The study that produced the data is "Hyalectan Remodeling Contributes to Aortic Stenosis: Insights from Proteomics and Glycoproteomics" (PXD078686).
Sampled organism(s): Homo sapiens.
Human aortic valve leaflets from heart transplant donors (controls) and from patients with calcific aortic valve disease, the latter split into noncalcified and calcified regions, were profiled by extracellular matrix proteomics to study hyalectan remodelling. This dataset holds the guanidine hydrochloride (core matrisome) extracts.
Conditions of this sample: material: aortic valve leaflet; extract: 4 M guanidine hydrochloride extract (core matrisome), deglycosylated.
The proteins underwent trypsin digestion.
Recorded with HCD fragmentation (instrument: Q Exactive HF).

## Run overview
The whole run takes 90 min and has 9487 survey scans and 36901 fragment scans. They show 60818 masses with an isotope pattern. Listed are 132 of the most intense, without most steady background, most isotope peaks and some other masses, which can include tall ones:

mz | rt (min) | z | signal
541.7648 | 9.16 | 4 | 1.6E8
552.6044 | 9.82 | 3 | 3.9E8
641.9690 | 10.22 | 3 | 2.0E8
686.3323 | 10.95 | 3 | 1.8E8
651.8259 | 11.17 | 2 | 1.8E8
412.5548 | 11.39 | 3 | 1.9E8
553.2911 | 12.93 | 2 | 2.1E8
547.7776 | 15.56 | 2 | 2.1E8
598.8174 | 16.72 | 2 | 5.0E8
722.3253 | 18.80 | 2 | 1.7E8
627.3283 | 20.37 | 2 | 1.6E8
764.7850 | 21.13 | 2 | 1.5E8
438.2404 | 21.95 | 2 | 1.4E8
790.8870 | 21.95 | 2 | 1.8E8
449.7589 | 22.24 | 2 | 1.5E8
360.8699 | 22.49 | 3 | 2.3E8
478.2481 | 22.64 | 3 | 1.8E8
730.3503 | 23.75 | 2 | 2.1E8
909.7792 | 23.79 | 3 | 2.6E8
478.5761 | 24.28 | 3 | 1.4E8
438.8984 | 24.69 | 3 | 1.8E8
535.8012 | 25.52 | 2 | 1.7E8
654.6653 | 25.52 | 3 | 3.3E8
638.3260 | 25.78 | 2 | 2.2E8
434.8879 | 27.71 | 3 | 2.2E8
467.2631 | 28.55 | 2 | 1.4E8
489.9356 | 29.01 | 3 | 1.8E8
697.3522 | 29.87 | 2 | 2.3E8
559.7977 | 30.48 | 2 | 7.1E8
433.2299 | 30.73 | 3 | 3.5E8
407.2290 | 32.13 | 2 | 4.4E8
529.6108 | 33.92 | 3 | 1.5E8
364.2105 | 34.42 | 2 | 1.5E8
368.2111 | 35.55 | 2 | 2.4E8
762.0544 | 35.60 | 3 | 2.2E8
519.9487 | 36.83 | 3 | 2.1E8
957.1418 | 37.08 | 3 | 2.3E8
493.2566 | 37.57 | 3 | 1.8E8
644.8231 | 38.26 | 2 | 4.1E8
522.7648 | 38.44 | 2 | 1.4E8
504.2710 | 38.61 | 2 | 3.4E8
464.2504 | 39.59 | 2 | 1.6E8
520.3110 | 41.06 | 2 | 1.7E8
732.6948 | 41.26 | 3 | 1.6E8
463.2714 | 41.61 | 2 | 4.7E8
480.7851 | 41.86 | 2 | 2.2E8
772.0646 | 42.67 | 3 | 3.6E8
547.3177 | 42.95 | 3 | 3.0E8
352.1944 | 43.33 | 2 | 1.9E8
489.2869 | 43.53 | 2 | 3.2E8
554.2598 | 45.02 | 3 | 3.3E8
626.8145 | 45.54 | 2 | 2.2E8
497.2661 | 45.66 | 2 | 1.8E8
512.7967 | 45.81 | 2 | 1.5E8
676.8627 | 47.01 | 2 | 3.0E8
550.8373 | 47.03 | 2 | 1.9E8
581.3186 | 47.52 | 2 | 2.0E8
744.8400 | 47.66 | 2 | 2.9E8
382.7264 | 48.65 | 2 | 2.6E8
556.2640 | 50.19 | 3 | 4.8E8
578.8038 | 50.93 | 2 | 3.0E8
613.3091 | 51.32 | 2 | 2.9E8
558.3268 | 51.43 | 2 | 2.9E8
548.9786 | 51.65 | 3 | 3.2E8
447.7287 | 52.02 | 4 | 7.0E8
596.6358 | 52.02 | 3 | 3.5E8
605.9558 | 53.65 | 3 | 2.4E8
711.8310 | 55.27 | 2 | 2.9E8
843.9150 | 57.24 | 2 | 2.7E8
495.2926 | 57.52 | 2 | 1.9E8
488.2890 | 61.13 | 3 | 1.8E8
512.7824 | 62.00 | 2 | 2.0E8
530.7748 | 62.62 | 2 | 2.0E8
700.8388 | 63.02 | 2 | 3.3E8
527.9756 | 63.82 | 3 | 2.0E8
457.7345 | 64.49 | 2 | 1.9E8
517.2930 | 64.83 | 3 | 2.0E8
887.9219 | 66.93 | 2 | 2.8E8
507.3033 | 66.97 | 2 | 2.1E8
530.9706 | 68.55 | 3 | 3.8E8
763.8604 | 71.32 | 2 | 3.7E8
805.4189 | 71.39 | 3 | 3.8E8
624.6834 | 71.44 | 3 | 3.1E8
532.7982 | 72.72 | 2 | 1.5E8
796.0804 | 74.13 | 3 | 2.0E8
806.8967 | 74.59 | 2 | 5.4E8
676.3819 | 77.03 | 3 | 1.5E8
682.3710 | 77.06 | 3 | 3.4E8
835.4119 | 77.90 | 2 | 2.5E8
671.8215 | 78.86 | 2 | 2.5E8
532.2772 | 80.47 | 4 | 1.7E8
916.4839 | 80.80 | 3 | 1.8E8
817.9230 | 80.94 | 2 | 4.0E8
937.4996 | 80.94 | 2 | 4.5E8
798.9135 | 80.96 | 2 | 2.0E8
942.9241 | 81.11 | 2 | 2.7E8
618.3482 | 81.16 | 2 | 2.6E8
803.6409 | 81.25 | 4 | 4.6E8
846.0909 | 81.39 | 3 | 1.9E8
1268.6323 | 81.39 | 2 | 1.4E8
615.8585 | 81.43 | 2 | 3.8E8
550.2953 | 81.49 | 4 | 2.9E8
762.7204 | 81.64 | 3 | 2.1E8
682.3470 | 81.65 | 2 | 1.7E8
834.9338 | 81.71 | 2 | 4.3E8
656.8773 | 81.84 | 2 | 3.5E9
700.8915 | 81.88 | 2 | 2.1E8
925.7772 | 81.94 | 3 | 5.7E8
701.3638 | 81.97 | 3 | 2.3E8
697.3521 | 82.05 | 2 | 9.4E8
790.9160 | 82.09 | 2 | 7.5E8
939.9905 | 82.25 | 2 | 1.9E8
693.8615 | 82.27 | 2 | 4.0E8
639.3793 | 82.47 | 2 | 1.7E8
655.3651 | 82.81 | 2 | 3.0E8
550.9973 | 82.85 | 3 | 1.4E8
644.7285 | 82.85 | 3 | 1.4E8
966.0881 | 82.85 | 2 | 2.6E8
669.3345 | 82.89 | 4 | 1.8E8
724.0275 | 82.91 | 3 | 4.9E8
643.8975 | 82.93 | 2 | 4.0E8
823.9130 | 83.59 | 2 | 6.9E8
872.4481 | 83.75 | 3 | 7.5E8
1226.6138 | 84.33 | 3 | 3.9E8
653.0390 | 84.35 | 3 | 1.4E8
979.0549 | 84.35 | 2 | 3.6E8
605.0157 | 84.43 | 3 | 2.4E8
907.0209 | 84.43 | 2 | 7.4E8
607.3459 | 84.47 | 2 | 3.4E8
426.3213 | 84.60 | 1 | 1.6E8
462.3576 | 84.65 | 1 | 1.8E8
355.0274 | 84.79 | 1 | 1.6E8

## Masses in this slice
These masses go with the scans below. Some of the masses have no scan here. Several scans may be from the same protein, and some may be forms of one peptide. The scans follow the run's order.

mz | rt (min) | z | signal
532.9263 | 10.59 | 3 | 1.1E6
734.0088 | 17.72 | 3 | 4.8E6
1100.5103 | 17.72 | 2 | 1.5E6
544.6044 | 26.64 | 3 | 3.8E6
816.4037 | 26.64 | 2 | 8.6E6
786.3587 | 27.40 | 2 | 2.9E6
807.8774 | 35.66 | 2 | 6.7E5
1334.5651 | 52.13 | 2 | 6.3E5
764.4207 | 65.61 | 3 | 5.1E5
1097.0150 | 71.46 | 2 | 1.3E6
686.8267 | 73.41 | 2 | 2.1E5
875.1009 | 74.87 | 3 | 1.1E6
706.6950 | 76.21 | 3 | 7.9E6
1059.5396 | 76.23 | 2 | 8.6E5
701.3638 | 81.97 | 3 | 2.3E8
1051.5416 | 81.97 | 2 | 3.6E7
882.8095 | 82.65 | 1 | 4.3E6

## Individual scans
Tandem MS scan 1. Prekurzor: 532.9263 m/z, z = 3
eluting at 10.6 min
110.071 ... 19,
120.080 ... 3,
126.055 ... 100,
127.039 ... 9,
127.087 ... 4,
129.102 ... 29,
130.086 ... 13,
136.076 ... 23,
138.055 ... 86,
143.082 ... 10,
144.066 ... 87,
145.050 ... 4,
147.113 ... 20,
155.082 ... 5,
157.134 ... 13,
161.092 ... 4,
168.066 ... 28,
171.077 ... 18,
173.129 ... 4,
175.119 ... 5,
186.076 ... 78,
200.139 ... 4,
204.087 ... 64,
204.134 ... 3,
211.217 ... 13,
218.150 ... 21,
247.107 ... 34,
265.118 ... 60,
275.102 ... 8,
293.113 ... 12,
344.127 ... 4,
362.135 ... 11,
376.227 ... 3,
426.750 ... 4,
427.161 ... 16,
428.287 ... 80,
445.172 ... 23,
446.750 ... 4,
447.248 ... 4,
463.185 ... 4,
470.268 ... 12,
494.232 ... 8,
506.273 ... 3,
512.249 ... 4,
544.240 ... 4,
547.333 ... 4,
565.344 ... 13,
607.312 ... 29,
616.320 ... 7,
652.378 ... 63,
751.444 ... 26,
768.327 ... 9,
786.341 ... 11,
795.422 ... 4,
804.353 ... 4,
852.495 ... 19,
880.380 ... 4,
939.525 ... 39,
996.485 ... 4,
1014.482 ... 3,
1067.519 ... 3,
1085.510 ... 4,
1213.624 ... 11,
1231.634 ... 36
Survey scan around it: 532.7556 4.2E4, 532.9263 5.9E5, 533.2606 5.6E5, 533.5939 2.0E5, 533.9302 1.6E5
Matched peaks: 110.071 imm. H, 129.102 y1-18, 130.086 y1-17, 136.076 imm. Y, 138.055 HexNAc fragment oxonium, 144.066 HexNAc fragment oxonium, 147.113 y1, 168.066 HexNAc-2H2O oxonium, 186.076 HexNAc-H2O oxonium, 200.139 y2-18, 204.087 HexNAc oxonium, 218.150 y2, 265.118 a2, 275.102 b2-18, 293.113 b2, 362.135 b3-18, 376.227 y7^2+, 426.750 y8^2+, 428.287 y4, 463.185 b4-18, 470.268 y9^2+, 565.344 y5, 616.320 Y0^2+, 652.378 y6, 751.444 y7, 786.341 b7-18, 804.353 b7, 852.495 y8, 939.525 y9, 996.485 b9-18, 1014.482 b9, 1067.519 b10-18, 1231.634 Y0
Putative IDs: {"EYSTVSHPIAK, carrying O-linked sugar of composition HexNAc1Hex1 (+365.132 Da) at an undetermined site": "highly likely, 90%"}
From: Versican core protein (VCAN, P13611)

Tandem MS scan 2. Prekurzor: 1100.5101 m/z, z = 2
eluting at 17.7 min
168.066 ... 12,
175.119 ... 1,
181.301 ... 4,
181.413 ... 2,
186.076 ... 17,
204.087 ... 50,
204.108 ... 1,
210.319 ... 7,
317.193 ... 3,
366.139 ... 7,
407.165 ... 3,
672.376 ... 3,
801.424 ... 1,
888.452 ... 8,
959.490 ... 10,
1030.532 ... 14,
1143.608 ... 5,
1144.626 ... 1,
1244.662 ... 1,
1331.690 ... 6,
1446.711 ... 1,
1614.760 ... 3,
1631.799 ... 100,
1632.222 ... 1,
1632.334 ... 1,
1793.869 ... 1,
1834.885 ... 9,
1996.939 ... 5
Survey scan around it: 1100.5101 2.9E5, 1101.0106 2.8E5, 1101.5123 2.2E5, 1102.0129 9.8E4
Matched peaks: 168.066 HexNAc-2H2O oxonium, 175.119 y1, 186.076 HexNAc-H2O oxonium, 204.087 HexNAc oxonium, 317.193 y3, 366.139 HexHexNAc oxonium, 672.376 y6, 801.424 y7, 888.452 y8, 959.490 y9, 1030.532 y10, 1143.608 y11, 1244.662 y12, 1331.690 y13, 1446.711 y14, 1631.799 Y0, 1834.885 Y1
Putative IDs: {"GQDSTIAASEQQVAAR plus O-linked sugar of composition HexNAc2Hex1 (+568.212 Da), site not determined": "highly likely, 90%"}
From: Versican core protein (VCAN, P13611)

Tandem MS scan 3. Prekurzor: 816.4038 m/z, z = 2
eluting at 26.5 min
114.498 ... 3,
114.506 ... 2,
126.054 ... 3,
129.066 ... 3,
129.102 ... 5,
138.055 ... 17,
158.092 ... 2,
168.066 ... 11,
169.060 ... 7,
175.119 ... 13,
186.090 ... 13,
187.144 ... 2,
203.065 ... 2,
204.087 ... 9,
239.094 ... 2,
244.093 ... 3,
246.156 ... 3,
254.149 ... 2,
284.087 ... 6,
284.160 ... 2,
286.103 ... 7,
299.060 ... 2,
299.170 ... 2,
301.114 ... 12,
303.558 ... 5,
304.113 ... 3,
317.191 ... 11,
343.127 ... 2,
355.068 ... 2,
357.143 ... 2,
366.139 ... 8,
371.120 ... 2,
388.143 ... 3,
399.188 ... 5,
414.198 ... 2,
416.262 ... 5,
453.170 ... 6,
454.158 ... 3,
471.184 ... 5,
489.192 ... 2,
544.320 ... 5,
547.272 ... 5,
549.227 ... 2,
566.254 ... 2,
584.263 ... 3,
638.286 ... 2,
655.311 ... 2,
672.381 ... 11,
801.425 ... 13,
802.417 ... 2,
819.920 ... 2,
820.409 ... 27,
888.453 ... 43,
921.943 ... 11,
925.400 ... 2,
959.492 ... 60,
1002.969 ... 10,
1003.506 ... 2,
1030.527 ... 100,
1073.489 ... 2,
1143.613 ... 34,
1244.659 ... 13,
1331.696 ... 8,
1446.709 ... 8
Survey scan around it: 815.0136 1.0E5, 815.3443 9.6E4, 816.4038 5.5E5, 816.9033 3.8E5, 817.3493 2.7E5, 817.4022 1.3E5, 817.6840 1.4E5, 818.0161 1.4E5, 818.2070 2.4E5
Matched peaks: 158.092 a2, 169.060 b2-17, 175.119 y1, 186.090 b2, 203.065 internal DS, 244.093 internal QD, 246.156 y2, 284.087 b3-17, 286.103 internal DST-18, 299.170 internal QVA, 301.114 b3, 304.113 internal DST, 317.191 y3, 371.120 b4-17, 388.143 b4, 416.262 y4, 471.184 b5-18, 489.192 b5, 544.320 y5, 584.263 b6-18, 655.311 b7-18, 672.381 y6, 801.425 y7, 888.453 y8, 959.492 y9, 1030.527 y10, 1143.613 y11, 1244.659 y12, 1331.696 y13, 1446.709 y14
Putative IDs: {"GQDSTIAASEQQVAAR": "almost certain, 99%"}
From: Versican core protein (VCAN, P13611)

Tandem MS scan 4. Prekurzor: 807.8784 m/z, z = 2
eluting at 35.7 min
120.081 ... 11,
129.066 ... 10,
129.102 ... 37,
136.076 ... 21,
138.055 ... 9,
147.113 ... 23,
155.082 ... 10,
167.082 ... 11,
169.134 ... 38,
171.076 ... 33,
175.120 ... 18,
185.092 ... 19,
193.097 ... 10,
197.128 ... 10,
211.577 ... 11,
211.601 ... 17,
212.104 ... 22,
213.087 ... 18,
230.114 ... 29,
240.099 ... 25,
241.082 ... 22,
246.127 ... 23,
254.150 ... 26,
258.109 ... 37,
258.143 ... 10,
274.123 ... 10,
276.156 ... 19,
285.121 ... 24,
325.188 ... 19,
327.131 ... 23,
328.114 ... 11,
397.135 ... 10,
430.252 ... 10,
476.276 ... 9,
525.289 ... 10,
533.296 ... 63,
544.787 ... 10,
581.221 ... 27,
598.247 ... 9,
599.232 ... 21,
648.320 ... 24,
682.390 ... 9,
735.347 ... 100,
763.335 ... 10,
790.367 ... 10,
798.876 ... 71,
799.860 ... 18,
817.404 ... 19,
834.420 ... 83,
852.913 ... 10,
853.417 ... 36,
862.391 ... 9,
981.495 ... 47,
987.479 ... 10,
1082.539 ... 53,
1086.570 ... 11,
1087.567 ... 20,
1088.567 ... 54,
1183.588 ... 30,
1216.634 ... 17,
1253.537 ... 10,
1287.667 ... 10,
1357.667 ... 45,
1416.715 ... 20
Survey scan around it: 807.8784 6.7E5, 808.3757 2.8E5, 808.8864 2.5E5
Matched peaks: 120.081 imm. F, 129.102 y1-18, 147.113 y1, 230.114 a2, 240.099 b2-18, 241.082 b2-17, 258.109 b2, 258.143 y2-18, 276.156 y2, 327.131 b3-18, 328.114 b3-17, 476.276 y4, 533.296 y5, 648.320 y6, 735.347 y7, 763.335 b7-18, 798.876 p-18^2+, 817.404 y8-17, 834.420 y8, 862.391 b8-18, 981.495 y9, 1082.539 y10, 1183.588 y11
Putative IDs: {"QESSTTFVSDGSLEK": "almost certain, 99%"}
From: Versican core protein (VCAN, P13611)

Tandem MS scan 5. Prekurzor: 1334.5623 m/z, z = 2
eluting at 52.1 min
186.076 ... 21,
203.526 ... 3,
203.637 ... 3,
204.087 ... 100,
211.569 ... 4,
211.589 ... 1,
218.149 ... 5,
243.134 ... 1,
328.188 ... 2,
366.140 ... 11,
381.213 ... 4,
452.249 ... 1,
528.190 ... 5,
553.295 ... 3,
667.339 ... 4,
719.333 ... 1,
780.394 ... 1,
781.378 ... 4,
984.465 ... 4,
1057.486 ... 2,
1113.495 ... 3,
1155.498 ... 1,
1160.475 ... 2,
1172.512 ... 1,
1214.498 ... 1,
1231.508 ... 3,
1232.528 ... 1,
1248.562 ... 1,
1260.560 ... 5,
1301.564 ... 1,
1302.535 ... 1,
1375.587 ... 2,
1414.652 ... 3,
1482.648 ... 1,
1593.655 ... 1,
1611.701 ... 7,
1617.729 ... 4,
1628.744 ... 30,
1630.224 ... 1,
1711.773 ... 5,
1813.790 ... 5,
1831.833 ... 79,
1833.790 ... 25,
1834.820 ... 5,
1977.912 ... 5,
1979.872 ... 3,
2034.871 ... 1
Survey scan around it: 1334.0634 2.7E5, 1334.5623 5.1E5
Matched peaks: 186.076 HexNAc-H2O oxonium, 204.087 HexNAc oxonium, 218.149 y2, 243.134 internal LE, 328.188 b3, 366.140 HexHexNAc oxonium, 381.213 y3, 452.249 y4, 528.190 Hex2HexNAc oxonium, 553.295 y5, 667.339 y6, 719.333 b6, 781.378 y7, 1057.486 y9, 1155.498 y10-17, 1160.475 b10-17, 1172.512 y10, 1231.508 b11-17, 1248.562 b11, 1301.564 y11, 1414.652 y12, 1482.648 b13, 1628.744 Y0, 1831.833 Y1, 1977.912 Y1+Fuc, 2034.871 Y2
Putative IDs: {"VDLEDFENNTAYAK with an N-glycan of about 1038 Da, composition not settled, taking the precursor as the M+1 isotope peak": "highly likely, 90%"}
From: Microfibril-associated glycoprotein 4 (MFAP4, P55083)

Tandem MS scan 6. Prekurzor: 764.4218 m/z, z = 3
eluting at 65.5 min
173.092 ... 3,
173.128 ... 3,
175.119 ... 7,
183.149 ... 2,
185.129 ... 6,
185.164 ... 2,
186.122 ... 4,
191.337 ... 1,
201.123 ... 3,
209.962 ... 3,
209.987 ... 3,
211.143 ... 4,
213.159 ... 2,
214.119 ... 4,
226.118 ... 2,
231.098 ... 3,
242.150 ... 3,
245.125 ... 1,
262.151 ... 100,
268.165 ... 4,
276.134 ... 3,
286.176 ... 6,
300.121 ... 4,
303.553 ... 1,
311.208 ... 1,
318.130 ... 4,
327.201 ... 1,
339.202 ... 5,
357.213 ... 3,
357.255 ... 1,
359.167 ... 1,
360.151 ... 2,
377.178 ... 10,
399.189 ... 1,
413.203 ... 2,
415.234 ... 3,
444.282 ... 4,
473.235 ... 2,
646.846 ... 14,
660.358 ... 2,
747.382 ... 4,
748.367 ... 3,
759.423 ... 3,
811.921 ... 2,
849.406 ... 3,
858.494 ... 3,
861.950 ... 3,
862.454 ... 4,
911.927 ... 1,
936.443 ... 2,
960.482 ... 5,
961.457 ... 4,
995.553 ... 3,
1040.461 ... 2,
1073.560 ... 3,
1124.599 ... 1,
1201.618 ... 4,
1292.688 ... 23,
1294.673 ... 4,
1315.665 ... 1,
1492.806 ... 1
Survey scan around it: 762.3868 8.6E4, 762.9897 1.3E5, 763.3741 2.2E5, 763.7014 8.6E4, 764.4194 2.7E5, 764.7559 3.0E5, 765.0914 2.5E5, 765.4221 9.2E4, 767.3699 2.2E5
Matched peaks: 185.129 b2, 268.165 b3-18, 286.176 b3, 300.121 internal DSP, 318.130 internal TES, 339.202 b4-18, 357.213 b4, 413.203 internal DSPI, 444.282 y4, 646.846 y12^2+, 660.358 y6, 759.423 y7, 858.494 y8, 861.950 y16^2+, 862.454 y16^2+ isotope, 995.553 y9, 1124.599 y10, 1292.688 y12, 1492.806 y14
Putative IDs: {"LATALVTESIPAEHVVTDSPIK": "almost certain, 99%"}
From: Versican core protein (VCAN, P13611)

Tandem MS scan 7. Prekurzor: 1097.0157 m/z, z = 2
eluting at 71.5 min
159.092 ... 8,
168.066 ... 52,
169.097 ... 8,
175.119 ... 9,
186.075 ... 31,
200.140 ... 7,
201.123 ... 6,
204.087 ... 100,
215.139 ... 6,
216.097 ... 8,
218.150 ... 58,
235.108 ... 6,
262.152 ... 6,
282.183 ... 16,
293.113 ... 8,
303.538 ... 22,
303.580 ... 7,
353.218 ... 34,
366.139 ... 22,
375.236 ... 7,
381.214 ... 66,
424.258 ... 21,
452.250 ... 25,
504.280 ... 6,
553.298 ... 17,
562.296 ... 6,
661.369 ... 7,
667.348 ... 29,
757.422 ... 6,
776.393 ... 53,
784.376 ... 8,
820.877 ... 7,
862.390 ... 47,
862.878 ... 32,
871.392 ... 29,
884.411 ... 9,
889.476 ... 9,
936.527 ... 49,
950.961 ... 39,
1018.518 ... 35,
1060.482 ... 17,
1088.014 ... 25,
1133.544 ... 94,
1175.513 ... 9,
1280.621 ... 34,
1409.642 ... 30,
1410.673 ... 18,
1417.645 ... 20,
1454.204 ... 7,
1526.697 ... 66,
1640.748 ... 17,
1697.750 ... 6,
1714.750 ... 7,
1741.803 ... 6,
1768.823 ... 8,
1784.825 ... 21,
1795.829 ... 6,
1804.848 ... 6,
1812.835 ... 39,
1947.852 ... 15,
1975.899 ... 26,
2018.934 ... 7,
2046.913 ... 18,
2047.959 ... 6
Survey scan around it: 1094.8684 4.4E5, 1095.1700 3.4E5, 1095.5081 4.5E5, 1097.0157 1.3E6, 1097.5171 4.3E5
Matched peaks: 200.140 y2-18, 201.123 y2-17, 218.150 y2, 293.113 b2, 381.214 y3, 452.250 y4, 553.298 y5, 562.296 b4, 661.369 b5, 667.348 y6, 776.393 b6, 884.411 y15-18^2+, 889.476 b7, 1018.518 b8, 1133.544 b9, 1280.621 b10, 1409.642 b11, 1768.823 y15-17
Putative IDs: {"YELRVDLEDFEN[Deamidated]NTAYAK selected as M+2": "more likely than not, 75%", "YELRVDLEDFENN[Deamidated]TAYAK selected as M+2": "less likely, 15%"}
From: Microfibril-associated glycoprotein 4 (MFAP4, P55083)

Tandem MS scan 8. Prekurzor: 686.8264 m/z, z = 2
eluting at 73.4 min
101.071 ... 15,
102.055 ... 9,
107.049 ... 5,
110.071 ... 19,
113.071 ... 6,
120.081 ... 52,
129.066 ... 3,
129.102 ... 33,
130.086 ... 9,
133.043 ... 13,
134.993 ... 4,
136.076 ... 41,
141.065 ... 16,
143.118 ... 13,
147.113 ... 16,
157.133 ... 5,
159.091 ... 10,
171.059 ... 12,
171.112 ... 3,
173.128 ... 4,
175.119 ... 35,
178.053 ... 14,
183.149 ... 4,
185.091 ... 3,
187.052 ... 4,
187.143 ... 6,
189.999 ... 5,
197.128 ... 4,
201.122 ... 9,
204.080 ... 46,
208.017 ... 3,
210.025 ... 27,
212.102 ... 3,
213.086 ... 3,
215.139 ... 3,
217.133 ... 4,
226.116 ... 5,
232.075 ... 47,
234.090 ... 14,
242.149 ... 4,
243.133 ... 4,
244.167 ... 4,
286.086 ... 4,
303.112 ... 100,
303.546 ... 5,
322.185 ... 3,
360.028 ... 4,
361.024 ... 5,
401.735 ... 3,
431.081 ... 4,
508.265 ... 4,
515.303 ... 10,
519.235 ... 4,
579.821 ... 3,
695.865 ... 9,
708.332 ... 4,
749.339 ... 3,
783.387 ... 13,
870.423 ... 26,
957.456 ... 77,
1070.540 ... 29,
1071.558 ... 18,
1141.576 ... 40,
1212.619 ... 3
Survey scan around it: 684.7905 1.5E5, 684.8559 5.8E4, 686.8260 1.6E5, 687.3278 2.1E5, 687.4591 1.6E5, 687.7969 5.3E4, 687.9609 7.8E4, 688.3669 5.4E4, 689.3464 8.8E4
Matched peaks: 101.071 internal GA-28, 120.081 imm. F, 129.066 internal GA, 133.043 a1, 159.091 imm. W, 173.128 internal LS-28, 175.119 y1, 201.122 internal LS, 204.080 a2, 232.075 b2, 303.112 b3, 322.185 y2, 508.265 y3, 783.387 y6, 870.423 y7, 957.456 y8, 1070.540 y9, 1141.576 y10, 1212.619 y11
Putative IDs: {"C[Carbamidomethyl]AALSSGAFWFR": "almost certain, 99%"}
From: Microfibril-associated glycoprotein 4 (MFAP4, P55083)

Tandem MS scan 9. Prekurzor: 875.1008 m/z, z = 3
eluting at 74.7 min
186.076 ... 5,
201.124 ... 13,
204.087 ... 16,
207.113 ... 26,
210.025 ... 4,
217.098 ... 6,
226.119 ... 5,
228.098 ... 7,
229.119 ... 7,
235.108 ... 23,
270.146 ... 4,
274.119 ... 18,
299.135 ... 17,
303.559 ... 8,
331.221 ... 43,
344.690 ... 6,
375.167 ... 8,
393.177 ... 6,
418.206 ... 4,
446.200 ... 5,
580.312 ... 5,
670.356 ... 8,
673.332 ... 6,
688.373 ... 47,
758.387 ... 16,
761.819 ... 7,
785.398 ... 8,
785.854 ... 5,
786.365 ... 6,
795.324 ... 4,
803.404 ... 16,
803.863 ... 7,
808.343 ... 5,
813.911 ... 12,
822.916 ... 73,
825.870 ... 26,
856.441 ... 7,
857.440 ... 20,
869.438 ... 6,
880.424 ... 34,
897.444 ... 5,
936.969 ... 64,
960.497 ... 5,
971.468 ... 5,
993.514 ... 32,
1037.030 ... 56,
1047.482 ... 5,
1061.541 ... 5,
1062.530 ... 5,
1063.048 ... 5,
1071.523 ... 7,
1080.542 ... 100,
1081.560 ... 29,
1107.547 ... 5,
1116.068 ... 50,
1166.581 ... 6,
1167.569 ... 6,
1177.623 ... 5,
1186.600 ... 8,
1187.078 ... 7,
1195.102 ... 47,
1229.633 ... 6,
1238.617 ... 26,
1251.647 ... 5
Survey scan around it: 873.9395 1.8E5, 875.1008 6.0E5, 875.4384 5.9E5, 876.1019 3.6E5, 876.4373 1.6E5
Matched peaks: 201.124 internal SI, 207.113 a2, 217.098 b2-18, 229.119 internal ID, 235.108 b2, 274.119 b3-18, 331.221 y2, 344.690 y5^2+, 375.167 b4-18, 393.177 b4, 446.200 b5-18, 580.312 y10^2+, 670.356 y5-18, 673.332 y12^2+, 688.373 y5, 758.387 y14^2+, 785.398 y6-18, 786.365 y6-17, 803.404 y6, 813.911 y15-18^2+, 822.916 y15^2+, 869.438 p-17^3+, 880.424 y16^2+, 936.969 y17^2+, 993.514 y18^2+, 1037.030 y19^2+, 1071.523 y20-18^2+, 1080.542 y20^2+, 1107.547 y21-17^2+, 1116.068 y21^2+, 1166.581 y22^2+, 1186.600 y23-17^2+, 1195.102 y23^2+, 1238.617 y24^2+
Putative IDs: {"FSGTASSIIDEGLGEVGTVN[Deamidated]EIDRR": "almost certain, 98%"}
From: Versican core protein (VCAN, P13611)

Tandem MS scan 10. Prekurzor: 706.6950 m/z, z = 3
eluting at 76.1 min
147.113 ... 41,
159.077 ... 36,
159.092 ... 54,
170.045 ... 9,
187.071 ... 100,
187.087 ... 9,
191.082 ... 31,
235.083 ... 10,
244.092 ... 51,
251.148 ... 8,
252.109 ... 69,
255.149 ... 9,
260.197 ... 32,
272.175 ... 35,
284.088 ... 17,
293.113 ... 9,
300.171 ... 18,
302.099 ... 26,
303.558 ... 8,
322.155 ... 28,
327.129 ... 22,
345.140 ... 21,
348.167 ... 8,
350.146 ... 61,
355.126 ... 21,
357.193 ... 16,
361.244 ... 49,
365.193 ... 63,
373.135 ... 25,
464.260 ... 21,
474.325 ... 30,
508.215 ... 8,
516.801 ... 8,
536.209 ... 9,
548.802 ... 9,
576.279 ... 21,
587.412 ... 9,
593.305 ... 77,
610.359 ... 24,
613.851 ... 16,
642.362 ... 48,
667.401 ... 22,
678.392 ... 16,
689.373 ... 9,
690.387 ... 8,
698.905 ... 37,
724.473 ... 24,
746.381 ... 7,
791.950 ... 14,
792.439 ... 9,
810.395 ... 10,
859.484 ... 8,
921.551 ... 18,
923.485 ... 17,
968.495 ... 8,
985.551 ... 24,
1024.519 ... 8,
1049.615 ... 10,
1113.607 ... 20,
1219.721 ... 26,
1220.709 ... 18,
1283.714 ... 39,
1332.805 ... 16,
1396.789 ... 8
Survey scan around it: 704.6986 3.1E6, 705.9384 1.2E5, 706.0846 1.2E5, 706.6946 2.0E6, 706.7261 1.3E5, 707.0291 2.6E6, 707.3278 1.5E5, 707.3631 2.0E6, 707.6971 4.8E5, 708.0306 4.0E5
Matched peaks: 147.113 y1, 159.077 a2, 159.092 imm. W, 187.071 b2, 244.092 b3, 251.148 internal HL, 260.197 y2, 272.175 internal WL-28, 284.088 internal DGE-18, 293.113 internal EY, 300.171 internal WL, 302.099 internal DGE, 345.140 a4, 355.126 b4-18, 357.193 internal WLG, 361.244 y3, 373.135 b4, 474.325 y4, 587.412 y5, 610.359 y11-64^2+, 613.851 y10^2+, 642.362 y11^2+, 690.387 y12-17^2+, 698.905 y12^2+, 724.473 y6, 791.950 y13^2+, 921.551 y8-64, 985.551 y8, 1049.615 y9-64, 1113.607 y9, 1219.721 y11-64, 1283.714 y11, 1332.805 y12-64, 1396.789 y12
Putative IDs: {"ADGEYWLGLQNM[Oxidation]HLLTLK": "almost certain, 99%"}
From: Microfibril-associated glycoprotein 4 (MFAP4, P55083)

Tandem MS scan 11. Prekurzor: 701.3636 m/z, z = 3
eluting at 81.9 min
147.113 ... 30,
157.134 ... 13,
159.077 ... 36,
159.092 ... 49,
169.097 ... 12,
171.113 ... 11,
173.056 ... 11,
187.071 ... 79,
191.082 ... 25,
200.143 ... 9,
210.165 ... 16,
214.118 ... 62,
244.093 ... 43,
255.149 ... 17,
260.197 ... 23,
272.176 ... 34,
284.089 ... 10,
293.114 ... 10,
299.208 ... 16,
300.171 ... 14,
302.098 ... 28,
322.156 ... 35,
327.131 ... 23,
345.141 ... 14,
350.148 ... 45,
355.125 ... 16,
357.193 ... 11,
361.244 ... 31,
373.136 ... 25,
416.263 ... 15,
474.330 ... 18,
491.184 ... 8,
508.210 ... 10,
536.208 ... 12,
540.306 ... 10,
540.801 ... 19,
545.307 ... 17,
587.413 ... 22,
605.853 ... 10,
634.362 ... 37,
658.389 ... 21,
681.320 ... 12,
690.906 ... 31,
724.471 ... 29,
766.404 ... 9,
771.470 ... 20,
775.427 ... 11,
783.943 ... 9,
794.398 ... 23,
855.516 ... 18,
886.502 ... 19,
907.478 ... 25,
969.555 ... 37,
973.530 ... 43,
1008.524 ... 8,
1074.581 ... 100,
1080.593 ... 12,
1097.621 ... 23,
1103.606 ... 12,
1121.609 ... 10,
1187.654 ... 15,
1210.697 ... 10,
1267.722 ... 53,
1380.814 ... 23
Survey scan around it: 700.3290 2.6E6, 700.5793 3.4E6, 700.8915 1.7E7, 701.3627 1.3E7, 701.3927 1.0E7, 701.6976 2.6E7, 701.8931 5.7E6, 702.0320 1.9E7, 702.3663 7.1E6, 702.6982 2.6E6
Against scan 10, this peptide measures about 15.99 Da lighter. Shared peaks include scan 10's b3, b4, y1, y2, y3, y4, y5 and y6. Moved by the same mass, divided by the ion's charge: scan 10's y8 to 969.555, y9 to 1097.621, y10^2+ to 605.853, y11 to 1267.722, y11^2+ to 634.362.
Matched peaks: 147.113 y1, 159.077 a2, 159.092 imm. W, 171.113 internal LG, 173.056 internal DG, 187.071 b2, 244.093 b3, 260.197 y2, 272.176 internal WL-28, 284.089 internal DGE-18, 293.114 internal EY, 300.171 internal WL, 302.098 internal DGE, 322.156 internal YW-28, 345.141 a4, 350.148 internal YW, 355.125 b4-18, 357.193 internal WLG, 361.244 y3, 373.136 b4, 474.330 y4, 540.306 y9-18^2+, 540.801 y9-17^2+, 587.413 y5, 605.853 y10^2+, 634.362 y11^2+, 690.906 y12^2+, 724.471 y6, 775.427 y13-17^2+, 783.943 y13^2+, 855.516 y7, 969.555 y8, 1080.593 y9-17, 1097.621 y9, 1210.697 y10, 1267.722 y11, 1380.814 y12
Putative IDs: {"ADGEYWLGLQNMHLLTLK": "almost certain, 99%"}
From: Microfibril-associated glycoprotein 4 (MFAP4, P55083)

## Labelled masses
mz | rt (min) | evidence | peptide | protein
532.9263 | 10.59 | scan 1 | EYSTVSHPIAK + O-linked sugar of composition HexNAc1Hex1 (+365.132 Da) (site open) | VCAN
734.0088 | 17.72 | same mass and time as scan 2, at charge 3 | GQDSTIAASEQQVAAR with O-linked sugar of composition HexNAc2Hex1 (+568.212 Da) (unlocalised) | VCAN
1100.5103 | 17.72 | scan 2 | GQDSTIAASEQQVAAR and O-linked sugar of composition HexNAc2Hex1 (+568.212 Da), position not fixed by the fragments | VCAN
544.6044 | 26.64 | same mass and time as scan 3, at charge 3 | GQDSTIAASEQQVAAR | VCAN
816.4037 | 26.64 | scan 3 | GQDSTIAASEQQVAAR | VCAN
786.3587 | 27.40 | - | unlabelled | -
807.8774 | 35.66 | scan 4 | QESSTTFVSDGSLEK | VCAN
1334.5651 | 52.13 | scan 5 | VDLEDFENNTAYAK with an N-glycan of about 1038 Da, composition not settled, taking the precursor as the M+1 isotope peak | MFAP4
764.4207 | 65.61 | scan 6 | LATALVTESIPAEHVVTDSPIK | VCAN
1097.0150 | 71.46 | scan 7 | YELRVDLEDFEN[Deamidated]NTAYAK selected as M+2 (uncertain) | MFAP4
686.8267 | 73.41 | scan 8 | C[Carbamidomethyl]AALSSGAFWFR | MFAP4
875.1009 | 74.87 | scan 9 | FSGTASSIIDEGLGEVGTVN[Deamidated]EIDRR | VCAN
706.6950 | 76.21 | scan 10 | ADGEYWLGLQNM[Oxidation]HLLTLK | MFAP4
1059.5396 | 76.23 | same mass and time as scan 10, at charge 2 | ADGEYWLGLQNM[Oxidation]HLLTLK | MFAP4
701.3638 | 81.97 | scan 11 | ADGEYWLGLQNMHLLTLK | MFAP4
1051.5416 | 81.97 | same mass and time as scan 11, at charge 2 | ADGEYWLGLQNMHLLTLK | MFAP4
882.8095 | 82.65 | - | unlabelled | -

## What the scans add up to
- Scans 1, 2, 3, 4, 6 and 9: 5 peptides of Versican core protein (VCAN, P13611). These scans cover residues 1940-1950, 2033-2057, 2207-2228, 2453-2467 and 3021-3036 of its 3396 residues.
- Scans 5, 7, 8, 10 and 11: 4 peptides of Microfibril-associated glycoprotein 4 (MFAP4, P55083). These scans cover residues 106-123, 126-143 and 199-210 of its 255 residues.